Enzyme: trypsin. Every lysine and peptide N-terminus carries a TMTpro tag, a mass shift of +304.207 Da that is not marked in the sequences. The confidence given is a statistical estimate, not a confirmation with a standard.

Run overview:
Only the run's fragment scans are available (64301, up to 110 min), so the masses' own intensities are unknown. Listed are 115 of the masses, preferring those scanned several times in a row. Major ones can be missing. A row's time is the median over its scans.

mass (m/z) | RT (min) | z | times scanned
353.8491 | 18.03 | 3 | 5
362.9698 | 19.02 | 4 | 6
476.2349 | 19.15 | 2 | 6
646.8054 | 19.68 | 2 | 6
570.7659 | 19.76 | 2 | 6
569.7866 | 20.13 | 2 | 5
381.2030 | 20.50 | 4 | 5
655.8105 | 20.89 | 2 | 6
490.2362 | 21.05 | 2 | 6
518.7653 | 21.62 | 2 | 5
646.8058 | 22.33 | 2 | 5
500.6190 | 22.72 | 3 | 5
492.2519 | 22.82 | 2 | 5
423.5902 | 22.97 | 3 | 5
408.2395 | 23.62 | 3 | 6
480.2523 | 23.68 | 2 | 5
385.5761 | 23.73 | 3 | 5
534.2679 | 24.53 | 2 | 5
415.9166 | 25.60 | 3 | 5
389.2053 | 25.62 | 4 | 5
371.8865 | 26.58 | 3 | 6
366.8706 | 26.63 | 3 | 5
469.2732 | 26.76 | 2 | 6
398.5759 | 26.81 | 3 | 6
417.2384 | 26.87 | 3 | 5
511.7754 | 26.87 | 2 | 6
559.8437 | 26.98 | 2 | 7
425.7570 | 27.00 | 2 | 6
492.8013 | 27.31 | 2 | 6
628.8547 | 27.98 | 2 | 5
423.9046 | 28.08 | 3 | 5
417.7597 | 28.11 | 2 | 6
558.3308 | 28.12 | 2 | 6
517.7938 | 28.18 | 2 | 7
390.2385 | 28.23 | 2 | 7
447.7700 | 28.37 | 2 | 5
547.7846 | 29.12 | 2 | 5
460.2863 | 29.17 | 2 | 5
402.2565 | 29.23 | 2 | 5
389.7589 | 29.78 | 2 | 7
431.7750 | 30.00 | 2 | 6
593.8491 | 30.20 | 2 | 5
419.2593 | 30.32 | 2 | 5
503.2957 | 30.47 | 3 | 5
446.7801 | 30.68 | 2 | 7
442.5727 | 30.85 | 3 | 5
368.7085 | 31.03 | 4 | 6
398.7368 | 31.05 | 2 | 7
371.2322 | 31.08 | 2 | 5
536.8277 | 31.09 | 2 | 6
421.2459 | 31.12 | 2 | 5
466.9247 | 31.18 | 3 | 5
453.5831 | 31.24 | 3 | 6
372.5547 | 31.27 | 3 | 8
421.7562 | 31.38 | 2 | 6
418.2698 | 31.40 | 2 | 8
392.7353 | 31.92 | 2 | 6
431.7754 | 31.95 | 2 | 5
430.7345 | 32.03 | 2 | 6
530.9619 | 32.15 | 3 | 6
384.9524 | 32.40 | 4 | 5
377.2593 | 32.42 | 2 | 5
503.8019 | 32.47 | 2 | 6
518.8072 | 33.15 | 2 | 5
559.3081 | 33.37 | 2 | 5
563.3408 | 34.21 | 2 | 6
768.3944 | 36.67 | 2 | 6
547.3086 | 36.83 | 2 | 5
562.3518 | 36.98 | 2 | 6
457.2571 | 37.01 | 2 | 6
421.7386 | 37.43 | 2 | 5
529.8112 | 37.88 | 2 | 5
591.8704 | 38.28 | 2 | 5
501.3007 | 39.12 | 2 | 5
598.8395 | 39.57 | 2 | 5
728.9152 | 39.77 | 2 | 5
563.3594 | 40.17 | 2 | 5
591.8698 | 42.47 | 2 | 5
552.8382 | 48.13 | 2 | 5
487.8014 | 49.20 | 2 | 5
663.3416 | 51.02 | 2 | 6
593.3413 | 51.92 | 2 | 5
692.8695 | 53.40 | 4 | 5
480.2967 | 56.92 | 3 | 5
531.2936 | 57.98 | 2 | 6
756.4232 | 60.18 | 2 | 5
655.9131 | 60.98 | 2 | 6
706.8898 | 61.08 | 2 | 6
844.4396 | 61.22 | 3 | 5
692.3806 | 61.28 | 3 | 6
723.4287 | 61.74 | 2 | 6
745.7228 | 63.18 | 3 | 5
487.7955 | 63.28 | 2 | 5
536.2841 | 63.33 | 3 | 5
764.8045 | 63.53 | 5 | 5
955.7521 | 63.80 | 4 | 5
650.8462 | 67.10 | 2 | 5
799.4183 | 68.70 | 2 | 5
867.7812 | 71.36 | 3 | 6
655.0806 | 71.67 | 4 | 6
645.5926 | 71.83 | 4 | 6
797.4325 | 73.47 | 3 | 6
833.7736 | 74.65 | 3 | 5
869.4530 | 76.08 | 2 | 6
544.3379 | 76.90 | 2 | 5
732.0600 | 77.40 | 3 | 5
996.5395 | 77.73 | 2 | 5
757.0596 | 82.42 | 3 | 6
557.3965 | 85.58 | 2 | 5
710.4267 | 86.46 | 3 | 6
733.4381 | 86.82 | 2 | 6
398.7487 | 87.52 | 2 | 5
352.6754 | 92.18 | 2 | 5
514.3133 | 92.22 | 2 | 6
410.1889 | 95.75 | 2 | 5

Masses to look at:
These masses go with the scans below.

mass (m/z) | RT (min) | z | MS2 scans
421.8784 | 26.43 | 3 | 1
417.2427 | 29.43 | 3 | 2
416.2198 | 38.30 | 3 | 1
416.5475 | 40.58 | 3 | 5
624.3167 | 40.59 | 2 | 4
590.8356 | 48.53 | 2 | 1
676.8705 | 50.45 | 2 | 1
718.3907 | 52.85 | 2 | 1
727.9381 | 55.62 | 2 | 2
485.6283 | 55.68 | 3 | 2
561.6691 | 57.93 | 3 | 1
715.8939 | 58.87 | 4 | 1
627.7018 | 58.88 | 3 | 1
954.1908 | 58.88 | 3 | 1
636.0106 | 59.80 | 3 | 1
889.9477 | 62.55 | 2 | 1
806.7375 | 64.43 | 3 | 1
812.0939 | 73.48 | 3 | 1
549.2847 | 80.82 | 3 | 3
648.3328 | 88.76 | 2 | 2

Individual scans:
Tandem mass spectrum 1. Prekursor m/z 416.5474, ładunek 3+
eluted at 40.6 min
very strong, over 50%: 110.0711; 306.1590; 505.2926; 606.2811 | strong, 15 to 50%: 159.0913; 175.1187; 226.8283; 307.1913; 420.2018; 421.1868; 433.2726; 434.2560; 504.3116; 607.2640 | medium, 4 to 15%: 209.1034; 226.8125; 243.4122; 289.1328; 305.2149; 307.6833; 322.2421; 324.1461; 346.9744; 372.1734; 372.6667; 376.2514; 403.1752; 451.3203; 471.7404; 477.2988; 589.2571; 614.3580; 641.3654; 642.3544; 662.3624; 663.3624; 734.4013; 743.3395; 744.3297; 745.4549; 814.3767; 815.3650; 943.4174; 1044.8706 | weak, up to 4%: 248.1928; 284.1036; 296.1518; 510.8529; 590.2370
Ions assigned: {"y1": 175.1187, "y2": 306.1590, "y3": 420.2018, "y4": 606.2811, "y5": 743.3395, "y5++": 372.1734, "y6": 814.3767, "b1": 434.2560, "b2": 505.2926, "b3": 642.3544, "b5++": 471.7404, "y2-NH3": 289.1328, "y3-NH3": 403.1752, "y4-NH3": 589.2571, "a2": 477.2988, "a3": 614.3580, "internal AH": 209.1034, "internal HW-CO": 296.1518, "internal HW": 324.1461, "imm(H)": 110.0711, "imm(W)": 159.0913, "tag ion": 305.2149}
Suggested sequence: Q(deam)AHWNMR - more likely than not, 80%; else QAHWN(deam)MR - less likely, 20%
The peaks do not settle the modification site.

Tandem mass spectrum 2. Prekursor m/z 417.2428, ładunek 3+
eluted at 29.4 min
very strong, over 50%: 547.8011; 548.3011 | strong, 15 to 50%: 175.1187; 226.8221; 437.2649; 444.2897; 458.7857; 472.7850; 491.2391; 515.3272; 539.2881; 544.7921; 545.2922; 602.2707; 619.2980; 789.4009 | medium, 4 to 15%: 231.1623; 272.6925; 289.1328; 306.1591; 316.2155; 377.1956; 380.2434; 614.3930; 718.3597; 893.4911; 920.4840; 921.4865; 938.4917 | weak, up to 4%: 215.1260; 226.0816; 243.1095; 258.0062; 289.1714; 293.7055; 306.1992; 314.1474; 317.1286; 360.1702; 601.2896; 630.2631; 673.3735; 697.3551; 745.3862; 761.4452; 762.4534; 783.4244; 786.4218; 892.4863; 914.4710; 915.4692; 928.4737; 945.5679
Ions assigned: {"y1": 175.1187, "y2": 306.1591, "y3": 377.1956, "y4": 491.2391, "y5": 619.2980, "y6": 718.3597, "y7": 789.4009, "b1++": 231.1623, "b3++": 316.2155, "b4++": 380.2434, "b5++": 437.2649, "b6++": 472.7850, "y2-NH3": 289.1328, "y3-NH3": 360.1702, "y5-NH3": 602.2707, "b2-NH3": 515.3272, "b3-NH3": 614.3930, "internal QN": 243.1095, "internal QNA": 314.1474, "internal NAM": 317.1286}
Suggested sequence: RAVQNAMR - almost certain, 99%

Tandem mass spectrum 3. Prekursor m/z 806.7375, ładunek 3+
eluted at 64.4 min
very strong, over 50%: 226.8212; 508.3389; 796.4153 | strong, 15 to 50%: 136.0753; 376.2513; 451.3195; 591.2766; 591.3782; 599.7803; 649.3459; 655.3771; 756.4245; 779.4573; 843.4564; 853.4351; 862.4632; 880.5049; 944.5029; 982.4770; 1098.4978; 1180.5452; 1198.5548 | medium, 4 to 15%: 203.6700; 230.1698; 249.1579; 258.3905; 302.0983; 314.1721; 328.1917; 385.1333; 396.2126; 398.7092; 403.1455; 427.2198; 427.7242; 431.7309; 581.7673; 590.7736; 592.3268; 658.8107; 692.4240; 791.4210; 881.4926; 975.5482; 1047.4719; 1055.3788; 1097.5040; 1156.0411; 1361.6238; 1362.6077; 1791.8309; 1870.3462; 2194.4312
Ions assigned: {"y1": 451.3195, "y2": 508.3389, "y3": 655.3771, "y3++": 328.1917, "y4": 756.4245, "y5": 843.4564, "y6": 944.5029, "b1": 376.2513, "b3": 592.3268, "b4": 649.3459, "b5": 796.4153, "b6": 853.4351, "b7": 982.4770, "b8": 1097.5040, "b9": 1198.5548, "b10": 1361.6238, "y3-CH4SO": 591.3782, "y4-CH4SO": 692.4240, "y5-CH4SO": 779.4573, "y6-CH4SO": 880.5049, "b9-H2O": 1180.5452, "internal GED": 302.0983, "internal GEDT": 403.1455, "imm(Y)": 136.0753, "b8 iso1": 1098.4978}
Suggested sequence: ASEGFGEDTYLTSTM(ox)GK - almost certain, 99%

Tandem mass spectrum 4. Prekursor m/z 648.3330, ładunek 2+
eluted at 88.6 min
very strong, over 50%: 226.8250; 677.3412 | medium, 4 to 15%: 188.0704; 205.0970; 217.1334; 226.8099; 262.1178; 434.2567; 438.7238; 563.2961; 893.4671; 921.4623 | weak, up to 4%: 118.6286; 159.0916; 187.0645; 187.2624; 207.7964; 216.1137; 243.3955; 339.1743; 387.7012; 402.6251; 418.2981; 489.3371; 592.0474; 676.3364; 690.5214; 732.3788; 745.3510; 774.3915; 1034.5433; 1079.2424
Ions assigned: {"y1": 205.0970, "y2": 262.1178, "b1": 434.2567, "b2": 563.2961, "b3": 677.3412, "b4": 774.3915, "b5": 921.4623, "b6": 1034.5433, "a5": 893.4671, "imm(W)": 159.0916}
Suggested sequence: EENPFLGW - almost certain, 99%

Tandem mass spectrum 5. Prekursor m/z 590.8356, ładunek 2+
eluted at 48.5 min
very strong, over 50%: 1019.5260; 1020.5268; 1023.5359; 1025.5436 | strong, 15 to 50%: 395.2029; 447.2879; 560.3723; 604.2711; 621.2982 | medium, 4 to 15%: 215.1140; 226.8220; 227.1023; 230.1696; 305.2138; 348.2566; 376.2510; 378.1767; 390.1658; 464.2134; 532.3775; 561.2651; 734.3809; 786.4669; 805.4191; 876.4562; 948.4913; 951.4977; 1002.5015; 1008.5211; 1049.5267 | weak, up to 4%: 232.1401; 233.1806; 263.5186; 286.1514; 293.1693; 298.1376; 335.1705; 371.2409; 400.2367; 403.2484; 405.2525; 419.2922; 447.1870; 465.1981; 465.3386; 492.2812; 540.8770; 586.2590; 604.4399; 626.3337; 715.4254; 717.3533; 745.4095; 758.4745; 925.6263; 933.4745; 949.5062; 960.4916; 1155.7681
Ions assigned: {"y2": 232.1401, "y3": 395.2029, "y5": 621.2982, "y6": 734.3809, "y7": 805.4191, "b1": 376.2510, "b2": 447.2879, "b3": 560.3723, "b5": 786.4669, "y2-NH3": 215.1140, "y3-NH3": 378.1767, "y5-NH3": 604.2711, "y6-NH3": 717.3533, "a1": 348.2566, "a2": 419.2922, "a3": 532.3775, "a5": 758.4745, "internal PEY": 390.1658, "internal PEYG": 447.1870, "tag ion": 305.2138}
Suggested sequence: AAIPEYGR - almost certain, 98%

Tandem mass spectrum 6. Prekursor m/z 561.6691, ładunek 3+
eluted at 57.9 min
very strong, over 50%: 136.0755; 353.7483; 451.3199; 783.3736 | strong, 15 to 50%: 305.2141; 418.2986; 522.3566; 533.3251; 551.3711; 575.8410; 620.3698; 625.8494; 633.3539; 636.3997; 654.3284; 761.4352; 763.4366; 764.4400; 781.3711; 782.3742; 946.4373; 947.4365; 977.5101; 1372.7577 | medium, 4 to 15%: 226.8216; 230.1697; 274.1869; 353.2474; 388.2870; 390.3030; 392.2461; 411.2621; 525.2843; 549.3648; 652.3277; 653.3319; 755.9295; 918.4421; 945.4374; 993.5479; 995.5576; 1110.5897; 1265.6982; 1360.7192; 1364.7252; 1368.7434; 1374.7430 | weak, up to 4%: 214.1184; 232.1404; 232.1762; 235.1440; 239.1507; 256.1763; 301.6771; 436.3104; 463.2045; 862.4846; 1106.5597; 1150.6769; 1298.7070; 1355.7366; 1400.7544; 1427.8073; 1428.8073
Ions assigned: {"y1": 451.3199, "y3++": 353.7483, "y4++": 411.2621, "y7": 1150.6769, "y7++": 575.8410, "y8": 1265.6982, "y8++": 633.3539, "b1": 418.2986, "b2": 533.3251, "b5": 862.4846, "b6": 977.5101, "a1": 390.3030, "tag ion": 305.2141}
Suggested sequence: LN(deam)SLEDVRK - almost certain, 98%

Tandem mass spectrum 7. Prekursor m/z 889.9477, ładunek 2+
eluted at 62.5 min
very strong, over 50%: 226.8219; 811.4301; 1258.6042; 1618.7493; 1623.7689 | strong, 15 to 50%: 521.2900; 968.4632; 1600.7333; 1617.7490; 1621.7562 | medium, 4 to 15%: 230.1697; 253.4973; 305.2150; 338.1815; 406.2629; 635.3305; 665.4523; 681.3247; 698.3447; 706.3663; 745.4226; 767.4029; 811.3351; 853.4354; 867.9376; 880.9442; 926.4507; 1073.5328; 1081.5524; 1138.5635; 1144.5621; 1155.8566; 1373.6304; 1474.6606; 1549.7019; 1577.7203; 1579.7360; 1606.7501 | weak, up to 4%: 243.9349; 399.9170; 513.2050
Ions assigned: {"y2": 338.1815, "y6": 698.3447, "y7": 811.4301, "y8": 926.4507, "y9": 1073.5328, "y10": 1144.5621, "y11": 1258.6042, "y12": 1373.6304, "b1": 406.2629, "b2": 521.2900, "b3": 635.3305, "b4": 706.3663, "b5": 853.4354, "b6": 968.4632, "b7": 1081.5524, "b8": 1138.5635, "y6-NH3": 681.3247, "prec-H2O++": 880.9442, "tag ion": 305.2150}
Suggested sequence: TDNAFDLGTTTYR - almost certain, 99%

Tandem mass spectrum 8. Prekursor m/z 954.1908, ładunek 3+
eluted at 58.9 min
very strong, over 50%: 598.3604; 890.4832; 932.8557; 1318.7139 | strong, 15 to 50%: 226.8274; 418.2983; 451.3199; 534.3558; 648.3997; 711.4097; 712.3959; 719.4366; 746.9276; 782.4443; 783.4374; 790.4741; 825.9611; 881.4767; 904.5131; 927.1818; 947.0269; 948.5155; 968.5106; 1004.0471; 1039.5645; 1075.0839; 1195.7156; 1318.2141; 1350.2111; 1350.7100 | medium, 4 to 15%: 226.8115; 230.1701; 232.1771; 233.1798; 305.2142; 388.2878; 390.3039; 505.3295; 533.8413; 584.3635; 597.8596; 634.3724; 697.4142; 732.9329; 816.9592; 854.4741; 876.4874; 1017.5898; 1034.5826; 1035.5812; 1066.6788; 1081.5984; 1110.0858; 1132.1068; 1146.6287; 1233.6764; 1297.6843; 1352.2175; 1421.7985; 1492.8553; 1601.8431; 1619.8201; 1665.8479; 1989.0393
Ions assigned: {"y1": 451.3199, "y2": 598.3604, "y3": 712.3959, "y4": 783.4374, "y5": 854.4741, "y6": 968.5106, "y7": 1081.5984, "y9": 1297.6843, "y13": 1665.8479, "b1": 418.2983, "b2": 505.3295, "b3": 634.3724, "b4": 1066.6788, "b4++": 533.8413, "b5": 1195.7156, "b7++": 711.4097, "b8": 1492.8553, "b8++": 746.9276, "b9++": 782.4443, "b10++": 825.9611, "b11++": 890.4832, "b12++": 947.0269, "b13++": 1004.0471, "b14++": 1039.5645, "b15++": 1075.0839, "b16++": 1132.1068, "y2-CH4SO": 534.3558, "y3-CH4SO": 648.3997, "y4-CH4SO": 719.4366, "y5-CH4SO": 790.4741, "y6-CH4SO": 904.5131, "y9-CH4SO": 1233.6764, "y10-H2O": 1350.7100, "y13-CH4SO": 1601.8431, "b10-H2O++": 816.9592, "b11-H2O++": 881.4767, "a1": 390.3039, "prec-CH4SO+++": 932.8557, "prec-NH3+++": 948.5155, "tag ion": 305.2142}
Suggested sequence: LSEKEPEAASELNAANM(ox)K - almost certain, 99%

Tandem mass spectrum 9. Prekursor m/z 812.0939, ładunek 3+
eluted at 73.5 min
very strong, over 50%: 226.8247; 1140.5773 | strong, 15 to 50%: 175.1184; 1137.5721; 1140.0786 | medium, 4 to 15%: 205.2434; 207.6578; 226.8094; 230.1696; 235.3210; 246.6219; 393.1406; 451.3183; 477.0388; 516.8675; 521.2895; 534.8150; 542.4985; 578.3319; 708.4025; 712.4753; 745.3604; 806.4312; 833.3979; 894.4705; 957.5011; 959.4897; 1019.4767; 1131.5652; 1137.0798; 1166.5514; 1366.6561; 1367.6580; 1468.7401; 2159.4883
Ions assigned: {"y1": 175.1184, "y7": 833.3979, "y8": 1019.4767, "y9": 1166.5514, "y11": 1366.6561, "y13++": 957.5011, "b2": 521.2895, "b4++": 534.8150, "b5++": 578.3319, "b7++": 708.4025, "b10++": 894.4705, "prec-NH3+++": 806.4312, "y11 iso1": 1367.6580}
Suggested sequence: TDKDSLFWGEQ(deam)TIER - highly likely, 90%

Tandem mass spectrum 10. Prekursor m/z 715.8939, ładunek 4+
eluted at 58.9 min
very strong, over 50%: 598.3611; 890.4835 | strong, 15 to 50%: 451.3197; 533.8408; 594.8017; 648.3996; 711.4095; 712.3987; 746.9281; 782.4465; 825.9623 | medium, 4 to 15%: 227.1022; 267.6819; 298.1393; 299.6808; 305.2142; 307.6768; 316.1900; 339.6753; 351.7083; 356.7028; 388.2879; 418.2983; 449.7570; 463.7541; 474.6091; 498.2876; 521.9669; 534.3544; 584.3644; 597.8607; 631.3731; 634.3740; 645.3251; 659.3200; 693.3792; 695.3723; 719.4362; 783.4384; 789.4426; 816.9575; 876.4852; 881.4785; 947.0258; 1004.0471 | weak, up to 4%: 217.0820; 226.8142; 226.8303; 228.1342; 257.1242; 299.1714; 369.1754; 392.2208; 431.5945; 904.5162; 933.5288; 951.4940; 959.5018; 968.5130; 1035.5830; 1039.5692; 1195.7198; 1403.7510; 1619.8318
The same neutral mass as scan 8, at another charge and at about the same time. Recurring here: that scan's b12++, b13++, b14++, y1, y2, y3, y4 and y6.
Ions assigned: {"y1": 451.3197, "y2": 598.3611, "y2++": 299.6808, "y3": 712.3987, "y3++": 356.7028, "y4": 783.4384, "y4++": 392.2208, "y6": 968.5130, "b1": 418.2983, "b3": 634.3740, "b4++": 533.8408, "b5": 1195.7198, "b7++": 711.4095, "b8++": 746.9281, "b9++": 782.4465, "b10++": 825.9623, "b11++": 890.4835, "b12++": 947.0258, "b13++": 1004.0471, "b14++": 1039.5692, "y2-CH4SO": 534.3544, "y2-CH4SO++": 267.6819, "y3-CH4SO": 648.3996, "y3-NH3": 695.3723, "y4-CH4SO": 719.4362, "y6-CH4SO": 904.5162, "y6-NH3": 951.4940, "b10-H2O++": 816.9575, "b11-H2O++": 881.4785, "internal SE": 217.0820, "internal EP": 227.1022, "internal LN": 228.1342, "internal NAA": 257.1242, "internal PEA": 298.1393, "internal LNA": 299.1714, "internal PEAA": 369.1754, "tag ion": 305.2142}
Suggested sequence: LSEKEPEAASELNAANM(ox)K - almost certain, 99%

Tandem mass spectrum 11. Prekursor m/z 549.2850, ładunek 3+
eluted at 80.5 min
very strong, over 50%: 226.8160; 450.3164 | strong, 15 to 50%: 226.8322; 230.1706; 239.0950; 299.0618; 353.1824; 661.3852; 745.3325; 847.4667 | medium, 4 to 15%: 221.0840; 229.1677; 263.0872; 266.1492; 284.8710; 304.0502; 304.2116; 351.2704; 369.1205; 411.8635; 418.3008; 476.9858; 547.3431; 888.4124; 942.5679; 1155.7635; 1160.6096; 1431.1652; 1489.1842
Ions assigned: {"y2": 263.0872, "b1": 418.3008, "b2": 547.3431, "b3": 661.3852, "b4": 847.4667}
Suggested sequence: LENWPPASIADE - highly likely, 90%

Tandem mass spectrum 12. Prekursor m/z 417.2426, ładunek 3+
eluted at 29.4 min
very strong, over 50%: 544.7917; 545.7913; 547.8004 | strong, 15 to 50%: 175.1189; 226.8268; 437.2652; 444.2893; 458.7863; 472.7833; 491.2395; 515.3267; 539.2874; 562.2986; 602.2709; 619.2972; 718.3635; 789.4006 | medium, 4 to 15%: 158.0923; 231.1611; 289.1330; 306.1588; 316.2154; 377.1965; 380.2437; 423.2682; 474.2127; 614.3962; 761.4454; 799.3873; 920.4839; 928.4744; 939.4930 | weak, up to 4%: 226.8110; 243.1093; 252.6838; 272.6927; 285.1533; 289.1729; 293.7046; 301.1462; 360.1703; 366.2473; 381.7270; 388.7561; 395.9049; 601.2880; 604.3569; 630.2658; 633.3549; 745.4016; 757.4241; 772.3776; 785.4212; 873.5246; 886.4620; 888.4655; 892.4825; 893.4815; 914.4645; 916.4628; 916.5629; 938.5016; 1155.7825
Same precursor as scan 2 and at about the same time. The peaks in common include scan 2's b6++, y1, y2, y3, y4, y5, y6 and y7.
Ions assigned: {"y1": 175.1189, "y2": 306.1588, "y3": 377.1965, "y4": 491.2395, "y5": 619.2972, "y6": 718.3635, "y7": 789.4006, "b1++": 231.1611, "b3++": 316.2154, "b4++": 380.2437, "b5": 873.5246, "b5++": 437.2652, "b6++": 472.7833, "y1-NH3": 158.0923, "y2-NH3": 289.1330, "y3-NH3": 360.1703, "y4-NH3": 474.2127, "y5-NH3": 602.2709, "y7-NH3": 772.3776, "b2-NH3": 515.3267, "b3-NH3": 614.3962, "internal QN": 243.1093}
Suggested sequence: RAVQNAMR - almost certain, 99%

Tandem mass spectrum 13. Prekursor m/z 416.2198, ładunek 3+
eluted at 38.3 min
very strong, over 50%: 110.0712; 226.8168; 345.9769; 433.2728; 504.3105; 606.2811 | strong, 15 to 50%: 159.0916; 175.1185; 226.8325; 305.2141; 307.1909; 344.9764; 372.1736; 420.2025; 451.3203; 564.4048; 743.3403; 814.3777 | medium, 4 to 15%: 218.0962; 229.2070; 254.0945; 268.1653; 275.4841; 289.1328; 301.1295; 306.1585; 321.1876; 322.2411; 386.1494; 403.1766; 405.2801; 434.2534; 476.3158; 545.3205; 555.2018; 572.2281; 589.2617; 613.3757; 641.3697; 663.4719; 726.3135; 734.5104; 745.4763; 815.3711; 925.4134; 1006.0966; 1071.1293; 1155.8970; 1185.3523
Ions assigned: {"y1": 175.1185, "y2": 306.1585, "y3": 420.2025, "y4": 606.2811, "y5": 743.3403, "y5++": 372.1736, "y6": 814.3777, "b1": 433.2728, "b2": 504.3105, "b3": 641.3697, "b3++": 321.1876, "y2-NH3": 289.1328, "y3-NH3": 403.1766, "y5-NH3": 726.3135, "a1": 405.2801, "a2": 476.3158, "a3": 613.3757, "internal WN": 301.1295, "imm(H)": 110.0712, "imm(W)": 159.0916, "tag ion": 305.2141}
Suggested sequence: QAHWNMR - almost certain, 99%

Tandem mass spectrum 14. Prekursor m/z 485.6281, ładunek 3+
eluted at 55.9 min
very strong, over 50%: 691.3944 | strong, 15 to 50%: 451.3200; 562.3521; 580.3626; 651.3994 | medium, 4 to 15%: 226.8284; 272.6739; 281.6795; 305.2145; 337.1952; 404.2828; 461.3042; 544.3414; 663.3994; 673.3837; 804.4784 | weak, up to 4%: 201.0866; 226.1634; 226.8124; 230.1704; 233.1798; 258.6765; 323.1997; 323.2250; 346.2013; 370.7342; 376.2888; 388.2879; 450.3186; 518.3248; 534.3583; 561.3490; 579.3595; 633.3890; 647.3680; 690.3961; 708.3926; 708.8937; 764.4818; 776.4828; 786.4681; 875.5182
Ions assigned: {"y1": 451.3200, "y1++": 226.1634, "y2": 580.3626, "y3": 651.3994, "y4": 764.4818, "b1": 404.2828, "b2": 461.3042, "b3": 562.3521, "b4": 691.3944, "b5": 804.4784, "b6": 875.5182, "y2-H2O++": 281.6795, "y3-H2O": 633.3890, "b3-H2O": 544.3414, "b4-H2O": 673.3837, "b5-H2O": 786.4681, "a1": 376.2888, "a3": 534.3583, "a4": 663.3994, "a5": 776.4828, "internal AE": 201.0866, "tag ion": 305.2145}
Suggested sequence: VGTELAEK - almost certain, 99%

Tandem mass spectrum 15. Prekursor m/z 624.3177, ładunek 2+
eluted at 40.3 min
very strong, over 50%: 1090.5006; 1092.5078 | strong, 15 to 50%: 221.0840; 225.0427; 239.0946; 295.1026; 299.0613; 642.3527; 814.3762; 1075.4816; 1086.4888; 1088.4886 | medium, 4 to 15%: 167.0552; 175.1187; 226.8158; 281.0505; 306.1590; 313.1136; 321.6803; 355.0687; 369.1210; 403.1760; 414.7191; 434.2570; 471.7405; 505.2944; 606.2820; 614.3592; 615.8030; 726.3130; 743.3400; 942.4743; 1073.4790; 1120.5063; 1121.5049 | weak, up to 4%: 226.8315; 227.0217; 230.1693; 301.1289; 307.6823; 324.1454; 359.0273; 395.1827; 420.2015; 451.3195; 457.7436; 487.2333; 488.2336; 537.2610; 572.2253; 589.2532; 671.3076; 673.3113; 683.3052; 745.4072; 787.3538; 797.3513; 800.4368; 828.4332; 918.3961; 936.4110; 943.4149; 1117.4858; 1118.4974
Against scan 13, the neutral mass is about 0.98 Da heavier. The peaks in common include that scan's y1, y2, y3, y4, y5 and y6. Moved by the same mass: that scan's b1 to 434.2570, b2 to 505.2944, b3 to 642.3527.
Ions assigned: {"y1": 175.1187, "y2": 306.1590, "y3": 420.2015, "y4": 606.2820, "y5": 743.3400, "y6": 814.3762, "b1": 434.2570, "b2": 505.2944, "b3": 642.3527, "b4": 828.4332, "b4++": 414.7191, "b5": 942.4743, "b5++": 471.7405, "b6++": 537.2610, "y3-NH3": 403.1760, "y4-NH3": 589.2532, "y5-NH3": 726.3130, "y6-NH3": 797.3513, "a3": 614.3592, "a4": 800.4368, "prec-NH3++": 615.8030, "internal AHW": 395.1827}
Suggested sequence: Q(deam)AHWNMR - almost certain, 99%

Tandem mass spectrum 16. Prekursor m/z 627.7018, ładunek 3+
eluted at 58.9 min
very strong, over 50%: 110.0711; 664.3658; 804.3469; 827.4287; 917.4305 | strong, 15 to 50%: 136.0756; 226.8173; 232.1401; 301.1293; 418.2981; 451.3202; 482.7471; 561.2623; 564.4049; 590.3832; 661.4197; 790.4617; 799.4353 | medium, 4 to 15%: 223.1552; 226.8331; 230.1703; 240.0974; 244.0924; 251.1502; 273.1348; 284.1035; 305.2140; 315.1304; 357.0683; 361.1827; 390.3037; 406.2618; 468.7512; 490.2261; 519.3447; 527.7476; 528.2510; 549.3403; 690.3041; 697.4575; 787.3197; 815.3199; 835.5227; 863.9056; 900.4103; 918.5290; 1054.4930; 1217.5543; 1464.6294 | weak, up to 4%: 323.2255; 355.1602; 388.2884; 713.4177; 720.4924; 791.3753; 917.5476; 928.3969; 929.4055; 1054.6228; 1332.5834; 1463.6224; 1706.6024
Ions assigned: {"y1": 451.3202, "y2": 564.4049, "y4": 720.4924, "y5": 835.5227, "b1": 406.2618, "b2": 519.3447, "b3": 590.3832, "b4": 661.4197, "b5": 790.4617, "b6": 918.5290, "tag ion": 305.2140}
Suggested sequence: TLAAEQQN(deam)GVLK - highly likely, 90%

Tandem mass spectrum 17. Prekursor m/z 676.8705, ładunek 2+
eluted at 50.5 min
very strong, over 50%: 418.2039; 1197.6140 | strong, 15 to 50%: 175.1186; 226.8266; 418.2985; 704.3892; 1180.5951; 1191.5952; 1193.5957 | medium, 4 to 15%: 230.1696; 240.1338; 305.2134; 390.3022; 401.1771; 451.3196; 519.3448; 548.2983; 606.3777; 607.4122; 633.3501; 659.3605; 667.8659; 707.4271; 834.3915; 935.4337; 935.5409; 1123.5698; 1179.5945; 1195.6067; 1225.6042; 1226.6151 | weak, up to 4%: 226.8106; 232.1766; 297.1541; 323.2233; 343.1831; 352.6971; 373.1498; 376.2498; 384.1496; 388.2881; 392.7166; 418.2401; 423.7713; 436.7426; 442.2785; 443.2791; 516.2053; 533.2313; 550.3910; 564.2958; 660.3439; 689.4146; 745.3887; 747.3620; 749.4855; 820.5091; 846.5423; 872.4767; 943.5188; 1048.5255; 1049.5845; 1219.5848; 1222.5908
Ions assigned: {"y1": 175.1186, "y3": 418.2039, "y4": 533.2313, "y6": 747.3620, "y7": 834.3915, "y8": 935.4337, "b1": 418.2985, "b2": 519.3448, "b3": 606.3777, "b4": 707.4271, "b5": 820.5091, "b6": 935.5409, "b7": 1049.5845, "y3-NH3": 401.1771, "y4-NH3": 516.2053, "b4-H2O": 689.4146, "a1": 390.3022, "prec-H2O++": 667.8659, "tag ion": 305.2134}
Suggested sequence: LTSTLDNER - almost certain, 99%
Another precursor seems to contribute: QEAAPAAAPAPAAGVK/3 at m/z 676.73, with y1 451.3196, y2 550.3910, y3 607.4122, b3 633.3501, b4 704.3892, y5 749.4855, b6 872.4767, b7 943.5188

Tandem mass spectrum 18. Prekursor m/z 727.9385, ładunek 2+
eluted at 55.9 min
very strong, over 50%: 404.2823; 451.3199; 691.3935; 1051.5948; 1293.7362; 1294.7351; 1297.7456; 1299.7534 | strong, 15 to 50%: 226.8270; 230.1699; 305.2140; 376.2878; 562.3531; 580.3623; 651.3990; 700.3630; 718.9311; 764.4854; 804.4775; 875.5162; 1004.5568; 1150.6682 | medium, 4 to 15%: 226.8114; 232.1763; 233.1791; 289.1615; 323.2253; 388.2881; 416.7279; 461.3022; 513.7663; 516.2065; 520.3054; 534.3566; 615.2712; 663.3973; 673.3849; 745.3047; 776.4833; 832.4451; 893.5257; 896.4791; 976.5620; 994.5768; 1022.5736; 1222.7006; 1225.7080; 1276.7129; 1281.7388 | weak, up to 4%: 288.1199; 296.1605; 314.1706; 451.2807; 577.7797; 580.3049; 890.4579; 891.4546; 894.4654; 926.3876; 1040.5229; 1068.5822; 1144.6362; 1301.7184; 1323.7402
The same neutral mass as scan 14, in a different charge state and at about the same time. Shared peaks include that scan's b3, b4, b5, b6, y1, y2, y3 and y4.
Ions assigned: {"y1": 451.3199, "y2": 580.3623, "y3": 651.3990, "y4": 764.4854, "y5": 893.5257, "y6": 994.5768, "y7": 1051.5948, "b1": 404.2823, "b2": 461.3022, "b3": 562.3531, "b4": 691.3935, "b5": 804.4775, "b6": 875.5162, "b7": 1004.5568, "y6-H2O": 976.5620, "b4-H2O": 673.3849, "a1": 376.2878, "a3": 534.3566, "a4": 663.3973, "a5": 776.4833, "prec-H2O++": 718.9311, "internal GTE": 288.1199, "internal ELA-H2O": 296.1605, "internal ELA": 314.1706, "tag ion": 305.2140}
Suggested sequence: VGTELAEK - almost certain, 99%

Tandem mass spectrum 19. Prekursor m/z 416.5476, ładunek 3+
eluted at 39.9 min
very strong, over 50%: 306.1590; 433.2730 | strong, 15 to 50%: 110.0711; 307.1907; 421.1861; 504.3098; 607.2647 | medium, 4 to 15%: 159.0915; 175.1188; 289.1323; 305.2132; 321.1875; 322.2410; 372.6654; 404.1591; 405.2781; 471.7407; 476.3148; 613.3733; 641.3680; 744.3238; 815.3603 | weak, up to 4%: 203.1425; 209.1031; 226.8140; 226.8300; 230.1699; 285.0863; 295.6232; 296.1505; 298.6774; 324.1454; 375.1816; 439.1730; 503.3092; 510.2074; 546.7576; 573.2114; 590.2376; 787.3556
The same neutral mass as scan 15, in a different charge state and at about the same time. A modification may sit on another residue here, which would move the fragments between the two sites. The peaks in common include that scan's b5++, y1 and y2.
Ions assigned: {"y1": 175.1188, "y2": 306.1590, "y3": 421.1861, "y4": 607.2647, "y5": 744.3238, "y5++": 372.6654, "y6": 815.3603, "b1": 433.2730, "b2": 504.3098, "b3": 641.3680, "b3++": 321.1875, "b5++": 471.7407, "y2-NH3": 289.1323, "y3-NH3": 404.1591, "y4-NH3": 590.2376, "y4-NH3++": 295.6232, "a1": 405.2781, "a2": 476.3148, "a3": 613.3733, "internal AH": 209.1031, "internal HW-CO": 296.1505, "internal HW": 324.1454, "internal HWN(deam)": 439.1730, "internal AHWN(deam)": 510.2074, "imm(H)": 110.0711, "imm(W)": 159.0915, "tag ion": 305.2132}
Suggested sequence: QAHWN(deam)MR - almost certain, 99%

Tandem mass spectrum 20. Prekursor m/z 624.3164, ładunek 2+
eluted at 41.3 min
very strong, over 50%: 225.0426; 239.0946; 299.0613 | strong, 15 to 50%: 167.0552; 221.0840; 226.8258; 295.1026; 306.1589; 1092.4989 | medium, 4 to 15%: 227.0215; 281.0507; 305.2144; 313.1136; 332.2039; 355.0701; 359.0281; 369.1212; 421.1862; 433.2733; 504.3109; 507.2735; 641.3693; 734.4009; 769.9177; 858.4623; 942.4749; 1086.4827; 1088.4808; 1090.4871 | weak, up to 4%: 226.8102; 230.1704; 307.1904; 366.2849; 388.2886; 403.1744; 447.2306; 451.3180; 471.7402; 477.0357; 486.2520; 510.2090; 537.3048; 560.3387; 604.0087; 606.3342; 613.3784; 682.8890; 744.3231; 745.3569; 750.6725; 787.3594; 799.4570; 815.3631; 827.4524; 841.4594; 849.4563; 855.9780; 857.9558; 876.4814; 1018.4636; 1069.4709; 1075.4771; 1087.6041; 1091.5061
The same precursor as scan 15. A modification may sit on another residue here, which would move the fragments between the two sites. The peaks in common include scan 15's b5, b5++ and y2.
Ions assigned: {"y2": 306.1589, "y3": 421.1862, "y5": 744.3231, "y6": 815.3631, "b1": 433.2733, "b2": 504.3109, "b3": 641.3693, "b4": 827.4524, "b5": 942.4749, "b5++": 471.7402, "y3-H2O": 403.1744, "a3": 613.3784, "a4": 799.4570, "tag ion": 305.2144}
Suggested sequence: QAHWN(deam)MR - about even, 50%; else other - about even, 50%

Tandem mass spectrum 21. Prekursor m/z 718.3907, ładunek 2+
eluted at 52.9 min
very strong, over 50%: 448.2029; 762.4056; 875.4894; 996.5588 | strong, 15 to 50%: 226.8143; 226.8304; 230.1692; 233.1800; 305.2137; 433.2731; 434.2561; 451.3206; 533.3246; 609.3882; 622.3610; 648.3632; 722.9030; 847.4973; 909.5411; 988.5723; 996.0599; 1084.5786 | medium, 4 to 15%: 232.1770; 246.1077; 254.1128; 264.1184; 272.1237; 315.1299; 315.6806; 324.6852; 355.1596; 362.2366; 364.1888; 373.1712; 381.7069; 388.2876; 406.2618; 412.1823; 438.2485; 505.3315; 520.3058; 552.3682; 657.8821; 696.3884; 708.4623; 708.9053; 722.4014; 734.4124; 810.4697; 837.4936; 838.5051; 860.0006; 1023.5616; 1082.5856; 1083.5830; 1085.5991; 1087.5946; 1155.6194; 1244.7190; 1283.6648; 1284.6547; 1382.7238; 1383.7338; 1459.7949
Ions assigned: {"y3": 264.1184, "y5": 448.2029, "b1": 362.2366, "b2": 433.2731, "b3": 520.3058, "b4": 648.3632, "b5": 762.4056, "b6": 875.4894, "b7": 988.5723, "y3-H2O": 246.1077, "a5": 734.4124, "a6": 847.4973, "internal PSS-H2O": 254.1128, "internal PSS": 272.1237, "internal PSST": 373.1712, "tag ion": 305.2137}
Suggested sequence: GASQNIIPSSTG - almost certain, 99%

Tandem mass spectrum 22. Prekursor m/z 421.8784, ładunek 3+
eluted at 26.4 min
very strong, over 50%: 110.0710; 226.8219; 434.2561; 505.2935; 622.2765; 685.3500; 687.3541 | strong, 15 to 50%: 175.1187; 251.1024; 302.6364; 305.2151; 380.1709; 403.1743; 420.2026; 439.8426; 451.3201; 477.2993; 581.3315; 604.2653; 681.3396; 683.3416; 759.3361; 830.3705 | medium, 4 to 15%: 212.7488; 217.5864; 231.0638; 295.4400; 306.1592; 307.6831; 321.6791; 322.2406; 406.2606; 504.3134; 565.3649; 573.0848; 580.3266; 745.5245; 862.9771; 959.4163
Against scan 15, the neutral mass is about 15.99 Da heavier. Shared peaks include scan 15's b1, b2, y1, y2 and y3. Shifted by that mass: scan 15's y4 to 622.2765, y5 to 759.3361, y6 to 830.3705.
Ions assigned: {"y1": 175.1187, "y2": 306.1592, "y3": 420.2026, "y4": 622.2765, "y5": 759.3361, "y5++": 380.1709, "y6": 830.3705, "b1": 434.2561, "b2": 505.2935, "b3++": 321.6791, "y3-NH3": 403.1743, "y4-H2O": 604.2653, "a1": 406.2606, "a2": 477.2993, "imm(H)": 110.0710, "tag ion": 305.2151}
Suggested sequence: Q(deam)AHW(ox)NMR - highly likely, 95%

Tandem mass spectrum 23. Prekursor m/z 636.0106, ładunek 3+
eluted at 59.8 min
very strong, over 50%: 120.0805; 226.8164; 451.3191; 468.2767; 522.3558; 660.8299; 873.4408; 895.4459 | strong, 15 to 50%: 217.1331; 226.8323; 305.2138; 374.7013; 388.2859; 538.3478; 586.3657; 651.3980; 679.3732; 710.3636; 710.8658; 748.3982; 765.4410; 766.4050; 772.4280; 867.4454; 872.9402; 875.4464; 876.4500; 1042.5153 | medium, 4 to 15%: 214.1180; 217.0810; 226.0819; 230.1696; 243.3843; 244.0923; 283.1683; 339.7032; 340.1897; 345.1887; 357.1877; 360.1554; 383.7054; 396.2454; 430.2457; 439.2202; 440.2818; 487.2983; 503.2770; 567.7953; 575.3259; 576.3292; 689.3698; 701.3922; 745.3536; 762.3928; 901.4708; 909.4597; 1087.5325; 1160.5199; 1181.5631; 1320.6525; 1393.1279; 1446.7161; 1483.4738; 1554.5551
Ions assigned: {"y1": 451.3191, "y2": 522.3558, "y3": 651.3980, "y4": 765.4410, "b1": 468.2767, "b3": 679.3732, "b4": 766.4050, "b5": 895.4459, "b6": 1042.5153, "y10-H2O++": 710.8658, "b4-H2O": 748.3982, "a1": 440.2818, "a5": 867.4454, "internal VN": 214.1180, "internal SE": 217.0810, "internal NE-H2O": 226.0819, "internal NE": 244.0923, "imm(F)": 120.0805, "tag ion": 305.2138}
Suggested sequence: YPNSEFVNEAK - almost certain, 99%

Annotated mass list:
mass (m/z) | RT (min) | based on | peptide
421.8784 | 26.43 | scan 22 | Q(deam)AHW(ox)NMR
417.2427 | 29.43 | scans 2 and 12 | RAVQNAMR
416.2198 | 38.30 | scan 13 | QAHWNMR
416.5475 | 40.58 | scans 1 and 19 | QAHWN(deam)MR
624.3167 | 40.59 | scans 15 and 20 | Q(deam)AHWNMR
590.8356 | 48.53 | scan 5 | AAIPEYGR
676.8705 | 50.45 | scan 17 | LTSTLDNER
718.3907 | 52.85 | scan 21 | GASQNIIPSSTG
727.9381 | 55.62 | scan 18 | VGTELAEK
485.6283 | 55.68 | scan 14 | VGTELAEK
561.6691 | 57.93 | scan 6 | LN(deam)SLEDVRK
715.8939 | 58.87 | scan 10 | LSEKEPEAASELNAANM(ox)K
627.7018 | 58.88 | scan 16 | TLAAEQQN(deam)GVLK
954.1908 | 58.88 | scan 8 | LSEKEPEAASELNAANM(ox)K
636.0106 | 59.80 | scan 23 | YPNSEFVNEAK
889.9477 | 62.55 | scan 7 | TDNAFDLGTTTYR
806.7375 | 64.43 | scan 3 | ASEGFGEDTYLTSTM(ox)GK
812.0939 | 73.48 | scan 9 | TDKDSLFWGEQ(deam)TIER
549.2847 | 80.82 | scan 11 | LENWPPASIADE
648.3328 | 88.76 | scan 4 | EENPFLGW